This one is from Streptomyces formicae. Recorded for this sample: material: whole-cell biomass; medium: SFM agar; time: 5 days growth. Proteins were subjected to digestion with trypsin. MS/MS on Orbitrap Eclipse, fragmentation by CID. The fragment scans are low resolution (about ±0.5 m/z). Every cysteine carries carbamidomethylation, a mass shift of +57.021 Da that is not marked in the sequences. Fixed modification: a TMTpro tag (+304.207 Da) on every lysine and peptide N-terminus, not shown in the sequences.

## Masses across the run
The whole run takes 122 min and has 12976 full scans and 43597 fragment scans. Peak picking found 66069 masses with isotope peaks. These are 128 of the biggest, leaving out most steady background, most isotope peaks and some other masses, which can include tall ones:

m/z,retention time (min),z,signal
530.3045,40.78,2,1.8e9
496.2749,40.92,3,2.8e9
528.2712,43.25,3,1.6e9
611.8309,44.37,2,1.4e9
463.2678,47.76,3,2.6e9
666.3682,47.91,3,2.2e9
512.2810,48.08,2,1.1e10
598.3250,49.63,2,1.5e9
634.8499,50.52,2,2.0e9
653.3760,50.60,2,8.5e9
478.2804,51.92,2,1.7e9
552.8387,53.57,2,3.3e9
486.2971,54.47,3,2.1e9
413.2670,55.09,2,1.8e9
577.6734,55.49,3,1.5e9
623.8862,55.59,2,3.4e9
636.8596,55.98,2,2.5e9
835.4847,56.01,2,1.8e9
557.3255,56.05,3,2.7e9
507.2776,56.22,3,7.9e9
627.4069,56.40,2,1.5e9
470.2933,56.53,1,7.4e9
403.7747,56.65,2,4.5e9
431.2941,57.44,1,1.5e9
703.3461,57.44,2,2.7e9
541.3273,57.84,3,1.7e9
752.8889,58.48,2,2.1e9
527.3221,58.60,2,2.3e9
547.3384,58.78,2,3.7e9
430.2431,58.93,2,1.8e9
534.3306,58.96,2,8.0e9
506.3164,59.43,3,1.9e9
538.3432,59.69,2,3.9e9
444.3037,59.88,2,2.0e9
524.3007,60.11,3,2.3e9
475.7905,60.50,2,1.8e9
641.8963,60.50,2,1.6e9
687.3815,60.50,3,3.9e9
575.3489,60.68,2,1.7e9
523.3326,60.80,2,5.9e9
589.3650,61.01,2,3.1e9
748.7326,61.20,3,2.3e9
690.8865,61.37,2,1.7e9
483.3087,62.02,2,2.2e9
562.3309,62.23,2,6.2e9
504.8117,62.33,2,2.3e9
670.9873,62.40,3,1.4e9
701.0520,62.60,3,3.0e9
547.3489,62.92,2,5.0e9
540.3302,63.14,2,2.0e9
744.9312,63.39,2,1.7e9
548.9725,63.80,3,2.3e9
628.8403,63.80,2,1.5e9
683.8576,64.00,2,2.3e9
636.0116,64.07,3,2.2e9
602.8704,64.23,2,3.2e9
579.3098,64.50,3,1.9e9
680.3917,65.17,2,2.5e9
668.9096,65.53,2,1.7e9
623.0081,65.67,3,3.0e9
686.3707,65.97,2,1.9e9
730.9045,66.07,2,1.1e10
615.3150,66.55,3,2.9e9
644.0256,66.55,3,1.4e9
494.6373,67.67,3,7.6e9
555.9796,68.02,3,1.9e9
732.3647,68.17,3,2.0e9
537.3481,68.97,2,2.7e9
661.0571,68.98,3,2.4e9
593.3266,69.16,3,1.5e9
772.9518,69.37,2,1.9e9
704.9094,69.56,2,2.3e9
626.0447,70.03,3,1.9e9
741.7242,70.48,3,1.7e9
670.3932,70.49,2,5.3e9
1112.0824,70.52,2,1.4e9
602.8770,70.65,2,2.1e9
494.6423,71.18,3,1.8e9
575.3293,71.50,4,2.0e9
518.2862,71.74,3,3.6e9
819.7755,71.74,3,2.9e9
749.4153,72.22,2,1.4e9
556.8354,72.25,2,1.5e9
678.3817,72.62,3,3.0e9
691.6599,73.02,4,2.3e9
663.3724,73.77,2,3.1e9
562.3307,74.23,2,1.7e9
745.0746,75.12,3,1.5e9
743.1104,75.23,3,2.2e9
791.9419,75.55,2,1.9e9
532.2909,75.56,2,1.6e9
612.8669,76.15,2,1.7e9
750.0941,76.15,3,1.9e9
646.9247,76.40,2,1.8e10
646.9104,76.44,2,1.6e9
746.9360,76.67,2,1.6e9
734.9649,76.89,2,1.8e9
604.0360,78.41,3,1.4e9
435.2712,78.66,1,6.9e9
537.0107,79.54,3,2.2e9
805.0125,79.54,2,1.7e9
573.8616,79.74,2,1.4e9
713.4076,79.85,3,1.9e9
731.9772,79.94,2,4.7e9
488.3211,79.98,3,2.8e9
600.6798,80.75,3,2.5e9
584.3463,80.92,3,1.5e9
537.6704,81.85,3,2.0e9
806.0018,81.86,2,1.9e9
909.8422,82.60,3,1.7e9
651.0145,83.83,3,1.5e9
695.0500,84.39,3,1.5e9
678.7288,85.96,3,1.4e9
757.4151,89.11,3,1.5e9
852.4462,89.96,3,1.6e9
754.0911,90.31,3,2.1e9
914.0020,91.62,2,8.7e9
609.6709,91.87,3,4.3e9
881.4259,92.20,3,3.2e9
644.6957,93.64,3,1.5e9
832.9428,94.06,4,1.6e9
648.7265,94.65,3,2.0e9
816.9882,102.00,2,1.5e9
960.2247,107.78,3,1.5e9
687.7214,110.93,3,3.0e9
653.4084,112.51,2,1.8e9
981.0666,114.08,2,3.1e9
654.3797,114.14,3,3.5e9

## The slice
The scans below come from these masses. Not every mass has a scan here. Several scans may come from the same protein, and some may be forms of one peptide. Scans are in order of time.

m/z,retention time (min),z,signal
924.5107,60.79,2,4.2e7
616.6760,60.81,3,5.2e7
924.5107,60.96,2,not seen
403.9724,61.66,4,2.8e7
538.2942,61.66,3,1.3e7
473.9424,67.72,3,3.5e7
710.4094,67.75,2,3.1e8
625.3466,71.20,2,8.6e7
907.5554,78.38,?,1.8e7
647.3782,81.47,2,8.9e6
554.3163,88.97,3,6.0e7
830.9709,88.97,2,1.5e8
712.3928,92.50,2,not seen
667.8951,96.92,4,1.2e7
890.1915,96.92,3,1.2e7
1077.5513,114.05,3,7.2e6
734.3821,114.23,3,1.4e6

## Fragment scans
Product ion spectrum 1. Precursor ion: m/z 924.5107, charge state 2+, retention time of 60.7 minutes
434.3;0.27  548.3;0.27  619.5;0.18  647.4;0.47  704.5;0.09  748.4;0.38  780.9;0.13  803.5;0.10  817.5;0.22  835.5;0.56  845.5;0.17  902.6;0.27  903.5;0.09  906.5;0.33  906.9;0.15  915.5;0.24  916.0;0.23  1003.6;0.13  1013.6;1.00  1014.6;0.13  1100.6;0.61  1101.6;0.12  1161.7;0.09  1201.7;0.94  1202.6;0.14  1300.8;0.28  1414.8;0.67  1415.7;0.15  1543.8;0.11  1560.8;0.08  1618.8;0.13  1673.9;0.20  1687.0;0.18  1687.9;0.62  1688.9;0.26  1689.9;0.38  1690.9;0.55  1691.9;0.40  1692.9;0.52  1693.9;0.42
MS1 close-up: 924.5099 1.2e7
Fragment assignments: 845.5 y_8, 1013.6 y_10 +PA, 1100.6 y_11 +S, 1201.7 y_12 +T, 1300.8 y_13 +V, 1414.8 y_14 +N, 434.3 b_1 +E, 548.3 b_2 +N, 647.4 b_3 +V, 748.4 b_4 +T, 835.5 b_5 +S, 1003.6 b_7 +PA, 1161.7 b_9 +GT, 1560.8 b_13, 1673.9 b_14 +I, 817.5 b_5-18, 1543.8 b_13-17, 619.5 a_3, 1014.6 y_10 M+1, 1101.6 y_11 M+1, 1202.6 y_12 M+1, 1415.7 y_14 M+1
Best candidate: ENVTSPAGTTINAIR
Reliability: 0.99

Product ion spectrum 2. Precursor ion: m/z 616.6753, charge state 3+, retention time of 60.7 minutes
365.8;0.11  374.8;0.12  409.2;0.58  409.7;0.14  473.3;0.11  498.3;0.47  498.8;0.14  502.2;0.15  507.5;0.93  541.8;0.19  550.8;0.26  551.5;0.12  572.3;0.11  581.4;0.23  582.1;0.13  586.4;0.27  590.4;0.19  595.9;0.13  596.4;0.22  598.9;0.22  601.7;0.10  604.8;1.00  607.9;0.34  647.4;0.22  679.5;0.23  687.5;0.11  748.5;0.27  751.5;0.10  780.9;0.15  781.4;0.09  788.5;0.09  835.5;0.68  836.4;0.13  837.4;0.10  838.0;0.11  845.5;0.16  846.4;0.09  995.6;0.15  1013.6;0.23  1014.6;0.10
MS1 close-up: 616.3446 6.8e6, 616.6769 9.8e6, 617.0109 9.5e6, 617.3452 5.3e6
The same neutral mass as scan 1, at another charge and at about the same time. Recurring here: that scan's b_3, b_4, b_5, y_8 and y_10.
Fragment assignments: 473.3 y_4, 586.4 y_5 +I, 687.5 y_6 +T, 788.5 y_7 +T, 845.5 y_8 +G, 1013.6 y_10 +PA, 507.5 y_10^2, 550.8 y_11^2 +S, 647.4 b_3 +ENV, 748.5 b_4 +T, 835.5 b_5 +S, 502.2 b_7^2 +PA, 581.4 b_9^2 +GT, 780.9 b_13^2, 995.6 y_10-18, 498.3 y_10-18^2, 679.5 b_11-18^2, 836.4 b_5 M+1, 846.4 y_8 M+1, 1014.6 y_10 M+1
Best candidate: ENVTSPAGTTINAIR
Reliability: 0.99

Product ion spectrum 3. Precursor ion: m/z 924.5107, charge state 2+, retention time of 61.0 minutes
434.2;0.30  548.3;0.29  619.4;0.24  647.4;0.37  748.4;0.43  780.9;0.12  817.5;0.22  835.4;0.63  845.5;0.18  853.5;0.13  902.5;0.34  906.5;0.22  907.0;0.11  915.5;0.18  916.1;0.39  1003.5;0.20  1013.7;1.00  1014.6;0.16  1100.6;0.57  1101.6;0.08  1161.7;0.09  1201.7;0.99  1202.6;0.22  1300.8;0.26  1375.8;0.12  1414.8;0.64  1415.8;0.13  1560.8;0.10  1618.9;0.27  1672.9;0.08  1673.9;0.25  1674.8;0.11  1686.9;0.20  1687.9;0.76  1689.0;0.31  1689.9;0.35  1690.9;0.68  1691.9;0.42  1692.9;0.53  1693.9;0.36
Same precursor as scan 1 and at about the same time. The peaks in common include scan 1's b_13, b_14, y_8, y_10, y_11, y_12, y_13 and y_14.
Fragment assignments: 845.5 y_8, 1013.7 y_10 +PA, 1100.6 y_11 +S, 1201.7 y_12 +T, 1300.8 y_13 +V, 1414.8 y_14 +N, 434.2 b_1 +E, 548.3 b_2 +N, 647.4 b_3 +V, 748.4 b_4 +T, 835.4 b_5 +S, 1003.5 b_7 +PA, 1161.7 b_9 +GT, 1375.8 b_11 +TI, 1560.8 b_13 +NA, 1673.9 b_14 +I, 817.5 b_5-18, 619.4 a_3, 1014.6 y_10 M+1, 1101.6 y_11 M+1, 1202.6 y_12 M+1, 1415.8 y_14 M+1, 1674.8 b_14 M+1
Best candidate: ENVTSPAGTTINAIR
Reliability: 0.99

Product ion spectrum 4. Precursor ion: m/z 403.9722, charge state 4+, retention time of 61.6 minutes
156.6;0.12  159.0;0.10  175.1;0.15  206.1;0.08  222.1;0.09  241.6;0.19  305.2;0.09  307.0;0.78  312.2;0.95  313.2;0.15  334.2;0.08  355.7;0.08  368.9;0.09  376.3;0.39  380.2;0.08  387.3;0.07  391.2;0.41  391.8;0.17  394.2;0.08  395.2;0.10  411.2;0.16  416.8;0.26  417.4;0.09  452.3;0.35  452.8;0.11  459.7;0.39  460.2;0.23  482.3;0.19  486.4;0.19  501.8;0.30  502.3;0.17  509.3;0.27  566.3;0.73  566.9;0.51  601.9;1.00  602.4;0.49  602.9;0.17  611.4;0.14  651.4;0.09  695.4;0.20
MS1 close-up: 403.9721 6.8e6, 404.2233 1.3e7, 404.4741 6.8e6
Fragment assignments: 175.1 y_1 +R, 312.2 y_2 +H, 156.6 y_2^2, 411.2 y_3 +V, 206.1 y_3^2, 482.3 y_4 +A, 241.6 y_4^2, 611.4 y_5 +E, 355.7 y_6^2 +V, 391.2 y_7^2 +A, 459.7 y_8^2 +H, 307.0 y_8^3, 509.3 b_2 +FG, 695.4 b_3 +W, 416.8 b_4^2 +H, 501.8 b_6^2 +AV, 566.3 b_7^2 +E, 601.9 b_8^2 +A, 651.4 b_9^2 +V, 394.2 y_3-17, 452.3 b_1 or b_5^2, 159.0 W immonium
Best candidate: FGWHAVEAVHR
Reliability: 0.99

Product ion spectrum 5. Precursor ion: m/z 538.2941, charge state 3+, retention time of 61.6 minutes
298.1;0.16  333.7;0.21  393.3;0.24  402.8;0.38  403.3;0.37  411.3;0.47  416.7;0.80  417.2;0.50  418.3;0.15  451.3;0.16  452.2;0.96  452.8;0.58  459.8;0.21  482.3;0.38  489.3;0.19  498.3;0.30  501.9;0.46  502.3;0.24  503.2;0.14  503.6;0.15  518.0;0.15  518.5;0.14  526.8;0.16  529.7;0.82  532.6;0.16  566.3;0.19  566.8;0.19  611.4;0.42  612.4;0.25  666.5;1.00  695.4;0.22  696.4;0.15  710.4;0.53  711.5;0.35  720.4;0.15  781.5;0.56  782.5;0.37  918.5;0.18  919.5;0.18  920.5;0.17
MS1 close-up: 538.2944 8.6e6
The same neutral mass as scan 4, in a different charge state and at about the same time. Shared peaks include scan 4's b_3, b_4^2, b_6^2, b_7^2, y_3, y_4, y_5 and y_8^2.
Fragment assignments: 411.3 y_3 +VHR, 482.3 y_4 +A, 611.4 y_5 +E, 710.4 y_6 +V, 781.5 y_7 +A, 918.5 y_8 +H, 459.8 y_8^2, 695.4 b_3 +FGW, 416.7 b_4^2 +H, 501.9 b_6^2 +AV, 566.3 b_7^2 +E, 393.3 y_3-18, 452.2 b_5^2 or b_1, 532.6 precursor-18^3
Best candidate: FGWHAVEAVHR
Reliability: 0.99

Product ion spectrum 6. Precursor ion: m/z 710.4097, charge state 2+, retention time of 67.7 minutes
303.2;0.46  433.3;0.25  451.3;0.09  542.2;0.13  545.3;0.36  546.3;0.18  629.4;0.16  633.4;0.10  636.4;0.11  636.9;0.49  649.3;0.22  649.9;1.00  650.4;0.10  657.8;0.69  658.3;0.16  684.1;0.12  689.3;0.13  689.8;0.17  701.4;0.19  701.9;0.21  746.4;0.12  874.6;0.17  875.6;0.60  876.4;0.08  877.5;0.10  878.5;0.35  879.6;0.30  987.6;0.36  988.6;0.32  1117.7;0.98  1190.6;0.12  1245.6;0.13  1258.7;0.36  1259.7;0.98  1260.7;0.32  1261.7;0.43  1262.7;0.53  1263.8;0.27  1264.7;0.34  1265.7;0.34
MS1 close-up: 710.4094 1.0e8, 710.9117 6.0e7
Fragment assignments: 303.2 y_2 +QR, 545.3 y_4 +LE, 874.6 y_7 +SLE, 987.6 y_8 +L, 433.3 b_1 +Q, 546.3 b_2 +L, 633.4 b_3 +S, 746.4 b_4 +L, 875.6 b_5 +E, 1117.7 b_7 +LE, 1245.6 b_8 +Q, 701.4 precursor-18^2, 876.4 b_5 M+1
Best candidate: QLSLELEQR
Reliability: 0.99

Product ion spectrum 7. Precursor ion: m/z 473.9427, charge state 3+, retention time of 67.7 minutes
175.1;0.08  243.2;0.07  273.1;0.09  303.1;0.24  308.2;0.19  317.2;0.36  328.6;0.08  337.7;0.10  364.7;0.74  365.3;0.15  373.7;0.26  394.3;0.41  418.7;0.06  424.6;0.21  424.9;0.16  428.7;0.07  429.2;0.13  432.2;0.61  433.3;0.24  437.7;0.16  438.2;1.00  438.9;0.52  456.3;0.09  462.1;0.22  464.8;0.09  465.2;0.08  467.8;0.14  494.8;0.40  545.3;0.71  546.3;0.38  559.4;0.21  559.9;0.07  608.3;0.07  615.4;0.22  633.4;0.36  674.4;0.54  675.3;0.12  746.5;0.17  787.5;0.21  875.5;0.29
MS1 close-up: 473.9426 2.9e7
The same neutral mass as scan 6, in a different charge state and at about the same time. The peaks in common include scan 6's b_3, b_4, b_5, y_2 and y_4.
Fragment assignments: 175.1 y_1 +R, 303.1 y_2 +Q, 432.2 y_3 +E, 545.3 y_4 +L, 273.1 y_4^2, 674.4 y_5 +E, 337.7 y_5^2, 787.5 y_6 +L, 394.3 y_6^2, 437.7 y_7^2 +S, 633.4 b_3 +QLS, 317.2 b_3^2, 746.5 b_4 +L, 373.7 b_4^2, 875.5 b_5 +E, 559.4 b_7^2 +LE, 328.6 y_5-18^2, 428.7 y_7-18^2, 615.4 b_3-18, 364.7 b_4-18^2, 494.8 b_6^2 or y_8^2, 675.3 y_5 M+1
Best candidate: QLSLELEQR
Reliability: 0.99

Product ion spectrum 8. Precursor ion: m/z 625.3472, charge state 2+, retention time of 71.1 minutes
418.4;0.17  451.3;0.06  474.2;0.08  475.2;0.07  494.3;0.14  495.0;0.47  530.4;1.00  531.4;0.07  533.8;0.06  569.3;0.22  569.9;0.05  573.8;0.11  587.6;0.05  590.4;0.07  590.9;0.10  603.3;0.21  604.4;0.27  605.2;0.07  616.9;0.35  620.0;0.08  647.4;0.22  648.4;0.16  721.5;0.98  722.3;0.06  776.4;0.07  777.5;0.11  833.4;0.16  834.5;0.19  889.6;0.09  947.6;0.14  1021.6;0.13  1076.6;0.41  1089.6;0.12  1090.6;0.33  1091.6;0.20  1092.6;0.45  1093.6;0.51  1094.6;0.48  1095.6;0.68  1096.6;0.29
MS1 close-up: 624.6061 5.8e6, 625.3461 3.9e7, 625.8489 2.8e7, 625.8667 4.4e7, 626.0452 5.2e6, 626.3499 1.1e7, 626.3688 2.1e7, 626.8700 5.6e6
Fragment assignments: 474.2 y_3 +WLR, 603.3 y_4 +E, 647.4 b_4, 776.4 b_5 +E
Best candidate: GVADEWLR
Reliability: 0.50

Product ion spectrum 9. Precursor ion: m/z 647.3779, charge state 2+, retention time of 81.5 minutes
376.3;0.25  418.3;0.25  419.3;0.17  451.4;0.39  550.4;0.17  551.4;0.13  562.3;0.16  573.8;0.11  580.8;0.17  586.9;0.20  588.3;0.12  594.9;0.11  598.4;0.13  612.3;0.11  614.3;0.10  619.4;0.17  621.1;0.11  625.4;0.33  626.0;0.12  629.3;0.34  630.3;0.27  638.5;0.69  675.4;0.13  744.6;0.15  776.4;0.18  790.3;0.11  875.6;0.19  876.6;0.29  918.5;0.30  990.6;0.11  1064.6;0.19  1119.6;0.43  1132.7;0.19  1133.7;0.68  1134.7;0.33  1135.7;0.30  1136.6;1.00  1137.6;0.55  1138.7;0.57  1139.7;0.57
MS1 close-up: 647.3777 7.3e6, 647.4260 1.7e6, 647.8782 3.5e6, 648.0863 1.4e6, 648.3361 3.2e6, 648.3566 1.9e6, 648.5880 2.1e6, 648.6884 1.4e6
Fragment assignments: 619.4 y_5, 918.5 y_7 +WL, 376.3 b_1 +A, 562.3 b_2 +W, 675.4 b_3 +L, 776.4 b_4 +T, 990.6 b_6 +TL, 1119.6 b_7 +E, 638.5 precursor-18^2
Best candidate: AWLTTLER
Reliability: 0.99

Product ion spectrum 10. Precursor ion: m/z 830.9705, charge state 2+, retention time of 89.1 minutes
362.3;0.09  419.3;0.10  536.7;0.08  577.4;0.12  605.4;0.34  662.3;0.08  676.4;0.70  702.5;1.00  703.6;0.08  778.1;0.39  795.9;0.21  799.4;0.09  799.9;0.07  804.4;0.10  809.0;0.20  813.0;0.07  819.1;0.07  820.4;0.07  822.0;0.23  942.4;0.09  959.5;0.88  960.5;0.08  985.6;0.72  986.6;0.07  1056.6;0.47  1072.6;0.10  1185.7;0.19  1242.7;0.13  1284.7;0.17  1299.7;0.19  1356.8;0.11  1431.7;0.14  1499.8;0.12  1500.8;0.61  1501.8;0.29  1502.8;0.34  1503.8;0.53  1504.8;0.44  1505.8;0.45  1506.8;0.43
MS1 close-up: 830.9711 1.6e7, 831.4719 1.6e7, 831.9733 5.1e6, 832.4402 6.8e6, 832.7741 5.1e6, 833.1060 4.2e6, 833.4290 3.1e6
Fragment assignments: 702.5 y_6, 985.6 y_9 +PAD, 1056.6 y_10 +A, 1242.7 y_11 +W, 1299.7 y_12 +G, 362.3 b_1 +G, 419.3 b_2 +G, 605.4 b_3 +W, 676.4 b_4 +A, 959.5 b_7 +PAD, 1072.6 b_8 +L, 1185.7 b_9 +L, 1284.7 b_10 +V, 577.4 a_3, 822.0 precursor-18^2, 703.6 y_6 M+1, 960.5 b_7 M+1, 986.6 y_9 M+1
Best candidate: GGWAPADLLVTTR
Reliability: 0.99

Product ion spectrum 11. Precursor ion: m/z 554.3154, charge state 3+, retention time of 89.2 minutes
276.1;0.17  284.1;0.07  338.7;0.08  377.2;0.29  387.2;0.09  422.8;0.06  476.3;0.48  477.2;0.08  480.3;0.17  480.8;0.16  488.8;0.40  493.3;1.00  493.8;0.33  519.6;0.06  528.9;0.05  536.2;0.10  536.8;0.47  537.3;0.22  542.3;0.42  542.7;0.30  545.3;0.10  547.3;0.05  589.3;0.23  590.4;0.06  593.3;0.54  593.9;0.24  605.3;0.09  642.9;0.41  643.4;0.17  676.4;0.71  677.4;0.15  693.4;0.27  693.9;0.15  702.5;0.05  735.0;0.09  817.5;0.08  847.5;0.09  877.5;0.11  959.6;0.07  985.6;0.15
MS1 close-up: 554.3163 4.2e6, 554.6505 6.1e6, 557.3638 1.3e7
The same neutral mass as scan 10, in a different charge state and at about the same time. Shared peaks include scan 10's b_3, b_4, b_7, y_6 and y_9.
Fragment assignments: 276.1 y_2 +TR, 377.2 y_3 +T, 476.3 y_4 +V, 589.3 y_5 +L, 702.5 y_6 +L, 817.5 y_7 +D, 985.6 y_9 +PA, 493.3 y_9^2, 528.9 y_10^2 +A, 605.3 b_3 +GGW, 676.4 b_4 +A, 338.7 b_4^2, 387.2 b_5^2 +P, 422.8 b_6^2 +A, 959.6 b_7 +D, 480.3 b_7^2, 536.8 b_8^2 +L, 593.3 b_9^2 +L, 642.9 b_10^2 +V, 693.4 b_11^2 +T, 735.0 b_12-18^2, 477.2 y_4 M+1, 590.4 y_5 M+1, 677.4 b_4 M+1
Best candidate: GGWAPADLLVTTR
Reliability: 0.99

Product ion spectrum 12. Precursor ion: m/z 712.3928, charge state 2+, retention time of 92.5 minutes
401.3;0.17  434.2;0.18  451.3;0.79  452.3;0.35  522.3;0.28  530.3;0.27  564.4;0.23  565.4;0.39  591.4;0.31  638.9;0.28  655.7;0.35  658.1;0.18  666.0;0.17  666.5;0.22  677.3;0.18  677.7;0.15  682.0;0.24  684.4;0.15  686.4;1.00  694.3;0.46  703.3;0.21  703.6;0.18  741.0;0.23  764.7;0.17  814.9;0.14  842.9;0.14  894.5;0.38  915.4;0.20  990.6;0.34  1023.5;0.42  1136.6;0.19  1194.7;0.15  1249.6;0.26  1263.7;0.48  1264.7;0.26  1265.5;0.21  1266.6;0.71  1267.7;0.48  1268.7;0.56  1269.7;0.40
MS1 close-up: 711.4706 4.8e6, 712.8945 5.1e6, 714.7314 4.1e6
Fragment assignments: 401.3 y_3 +ILR, 530.3 y_4 +E, 990.6 y_8, 434.2 b_1 +E, 894.5 b_5, 1023.5 b_6 +E, 1136.6 b_7 +I, 1249.6 b_8 +L, 703.3 precursor-18^2
Best candidate: ESMLEEILR
Reliability: 0.98

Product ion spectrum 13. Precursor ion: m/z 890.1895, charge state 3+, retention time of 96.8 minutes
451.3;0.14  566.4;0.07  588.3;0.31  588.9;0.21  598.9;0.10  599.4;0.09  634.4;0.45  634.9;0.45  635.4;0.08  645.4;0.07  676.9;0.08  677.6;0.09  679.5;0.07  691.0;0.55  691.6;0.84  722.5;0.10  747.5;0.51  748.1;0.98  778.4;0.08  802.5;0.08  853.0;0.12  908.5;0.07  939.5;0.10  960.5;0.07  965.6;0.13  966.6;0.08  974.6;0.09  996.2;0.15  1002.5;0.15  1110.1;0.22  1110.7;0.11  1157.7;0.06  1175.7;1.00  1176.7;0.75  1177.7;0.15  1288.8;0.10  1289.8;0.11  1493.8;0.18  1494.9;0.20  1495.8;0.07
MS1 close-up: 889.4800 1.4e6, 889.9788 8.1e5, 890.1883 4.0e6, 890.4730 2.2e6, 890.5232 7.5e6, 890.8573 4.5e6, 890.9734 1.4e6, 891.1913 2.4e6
Fragment assignments: 451.3 y_1 +K, 722.5 y_4 +GTL, 908.5 y_6 +GE, 965.6 y_7 +G, 1175.7 y_9 +PI, 588.3 y_9^2, 1288.8 y_10 +I, 598.9 b_9^2, 634.4 b_10^2 +A, 691.0 b_11^2 +I, 1493.8 b_12 +I, 747.5 b_12^2, 853.0 b_14^2 +PI, 1002.5 b_18^2, 1157.7 y_9-18, 966.6 y_7 M+1, 1176.7 y_9 M+1, 1494.9 b_12 M+1
Best candidate: GHVAELGLDAIIPIGGEGTLK
Reliability: 0.85

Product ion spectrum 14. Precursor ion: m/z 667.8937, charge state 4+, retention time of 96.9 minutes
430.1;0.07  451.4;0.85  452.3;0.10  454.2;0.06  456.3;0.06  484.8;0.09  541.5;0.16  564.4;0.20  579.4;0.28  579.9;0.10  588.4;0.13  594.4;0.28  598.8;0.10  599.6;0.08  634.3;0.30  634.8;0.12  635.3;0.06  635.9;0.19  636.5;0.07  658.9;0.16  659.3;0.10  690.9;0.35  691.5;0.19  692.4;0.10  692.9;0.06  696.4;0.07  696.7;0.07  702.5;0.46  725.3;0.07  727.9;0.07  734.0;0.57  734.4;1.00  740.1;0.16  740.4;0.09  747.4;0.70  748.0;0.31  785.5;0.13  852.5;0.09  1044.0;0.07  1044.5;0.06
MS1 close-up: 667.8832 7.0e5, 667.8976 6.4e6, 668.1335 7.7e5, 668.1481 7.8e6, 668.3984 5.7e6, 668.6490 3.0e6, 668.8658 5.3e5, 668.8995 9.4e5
Fragment assignments: 451.4 y_1 +K, 564.4 y_2 +L, 588.4 y_9^2, 456.3 b_6^2, 484.8 b_7^2 +G, 541.5 b_8^2 +L, 598.8 b_9^2 +D, 634.3 b_10^2 +A, 690.9 b_11^2 +I, 747.4 b_12^2 +I, 852.5 b_14^2 +PI, 635.9 y_10-18^2, 727.9 y_12-18^2, 785.5 y_13-18^2, 594.4 b_3-18, 1044.0 b_19-18^2, 452.3 y_1 M+1
Best candidate: GHLADLGLDAIIPIGGEGTLK
Reliability: 0.99

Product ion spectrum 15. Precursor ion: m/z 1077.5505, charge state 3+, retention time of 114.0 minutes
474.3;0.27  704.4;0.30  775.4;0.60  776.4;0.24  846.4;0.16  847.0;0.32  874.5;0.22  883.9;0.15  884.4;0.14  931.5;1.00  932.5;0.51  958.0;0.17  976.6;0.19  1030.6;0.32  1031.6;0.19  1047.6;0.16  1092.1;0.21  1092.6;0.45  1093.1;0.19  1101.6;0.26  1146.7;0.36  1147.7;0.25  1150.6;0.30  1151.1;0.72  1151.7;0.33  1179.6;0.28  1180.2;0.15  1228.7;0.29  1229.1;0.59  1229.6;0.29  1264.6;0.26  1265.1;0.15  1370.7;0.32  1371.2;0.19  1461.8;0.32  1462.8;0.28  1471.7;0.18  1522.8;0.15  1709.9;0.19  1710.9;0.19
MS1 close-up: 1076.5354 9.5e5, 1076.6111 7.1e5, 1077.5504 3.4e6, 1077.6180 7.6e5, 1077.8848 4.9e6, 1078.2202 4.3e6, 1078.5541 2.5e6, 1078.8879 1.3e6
Fragment assignments: 474.3 y_4, 704.4 y_6 +TE, 775.4 y_7 +A, 874.5 y_8 +V, 931.5 y_9 +G, 1030.6 y_10 +V, 1101.6 y_11 +A, 1092.6 y_21^2, 976.6 b_6, 1047.6 b_7 +A, 1146.7 b_8 +V, 1461.8 b_11 +TDV, 1709.9 b_13 +TF, 883.9 b_14^2 +G, 1150.6 b_19^2, 1179.6 b_20^2 +G, 1228.7 b_21^2 +V, 1264.6 b_22^2 +A, 1471.7 b_26^2, 846.4 b_5-17, 1092.1 b_18-18^2, 776.4 y_7 M+1, 932.5 y_9 M+1, 1031.6 y_10 M+1, 1147.7 b_8 M+1, 1462.8 b_11 M+1, 1710.9 b_13 M+1
Best candidate: TIDNDIAVTDVTFGFDTAVGVATEALDR
Reliability: 0.90

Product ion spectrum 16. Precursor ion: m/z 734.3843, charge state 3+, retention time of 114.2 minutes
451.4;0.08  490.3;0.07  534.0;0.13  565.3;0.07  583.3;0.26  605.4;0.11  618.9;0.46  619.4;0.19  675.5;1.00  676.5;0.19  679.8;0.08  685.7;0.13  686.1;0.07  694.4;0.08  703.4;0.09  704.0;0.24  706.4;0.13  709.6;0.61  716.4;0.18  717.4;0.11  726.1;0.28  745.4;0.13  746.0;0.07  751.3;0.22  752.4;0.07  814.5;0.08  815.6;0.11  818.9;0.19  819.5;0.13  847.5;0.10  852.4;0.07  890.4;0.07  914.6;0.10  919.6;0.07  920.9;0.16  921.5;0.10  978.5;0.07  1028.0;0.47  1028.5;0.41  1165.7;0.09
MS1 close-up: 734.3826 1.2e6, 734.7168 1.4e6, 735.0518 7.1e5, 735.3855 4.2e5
Fragment assignments: 565.3 y_6, 694.4 y_7 +E, 751.3 y_8 +G, 852.4 y_9 +T, 919.6 b_6, 534.0 b_7^2 +F, 1165.7 b_8 +V, 618.9 b_9^2 +A, 675.5 b_10^2 +L, 726.1 b_11^2 +T, 818.9 b_13^2 +GE, 847.5 b_14^2 +G, 920.9 b_15^2 +F, 978.5 b_16^2 +D, 1028.0 b_17^2 +V, 490.3 y_5-18, 745.4 b_12-18^2, 752.4 y_8 M+1
Best candidate: ASLEDVFVALTGEGFDVAG
Reliability: 0.90

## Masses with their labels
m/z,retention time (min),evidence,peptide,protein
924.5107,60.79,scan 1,ENVTSPAGTTINAIR,proC
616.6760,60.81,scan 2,ENVTSPAGTTINAIR,proC
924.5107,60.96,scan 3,ENVTSPAGTTINAIR,proC
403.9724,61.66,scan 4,FGWHAVEAVHR,pfkA
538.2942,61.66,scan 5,FGWHAVEAVHR,pfkA
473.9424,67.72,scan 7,QLSLELEQR,pfkA
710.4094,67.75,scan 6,QLSLELEQR,pfkA
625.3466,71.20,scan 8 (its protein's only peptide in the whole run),GVADEWLR (uncertain),"Inosine-5'-monophosphate dehydrogenase (A0A291QM70), if the peptide is right (rests on one peptide)"
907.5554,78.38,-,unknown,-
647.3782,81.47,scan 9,AWLTTLER,"Transcriptional factor in putative operon for degradation of branched-chain alkanes, nitroalkanes and may be also cyclic ketones, alkenoic acids (A0A291QKL0)"
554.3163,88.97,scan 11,GGWAPADLLVTTR,proC
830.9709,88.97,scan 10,GGWAPADLLVTTR,proC
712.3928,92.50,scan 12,ESMLEEILR,"Transcriptional factor in putative operon for degradation of branched-chain alkanes, nitroalkanes and may be also cyclic ketones, alkenoic acids (A0A291QKL0)"
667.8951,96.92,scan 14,GHLADLGLDAIIPIGGEGTLK,pfkA
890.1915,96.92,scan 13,GHVAELGLDAIIPIGGEGTLK,-
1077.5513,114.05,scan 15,TIDNDIAVTDVTFGFDTAVGVATEALDR,pfkA
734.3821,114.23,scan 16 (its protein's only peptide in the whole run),ASLEDVFVALTGEGFDVAG,Methionine ABC transporter ATP-binding protein (A0A291QDV1) (rests on one peptide)

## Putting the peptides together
- Scans 1, 2, 3, 10 and 11: 2 peptides of Pyrroline-5-carboxylate reductase (proC, A0A291QCV9). These scans cover residues 28-40 and 229-243 of its 274 residues.
- Scans 4, 5, 6, 7, 14 and 15: 4 peptides of ATP-dependent 6-phosphofructokinase (pfkA, A0A291Q1J8). These scans cover residues 87-107, 125-152, 252-260 and 290-300 of its 341 residues.
- Scans 9 and 12: 2 peptides of Transcriptional factor in putative operon for degradation of branched-chain alkanes, nitroalkanes and may be also cyclic ketones, alkenoic acids (KY5_7028, A0A291QKL0). These scans cover residues 70-78 and 149-156 of its 214 residues.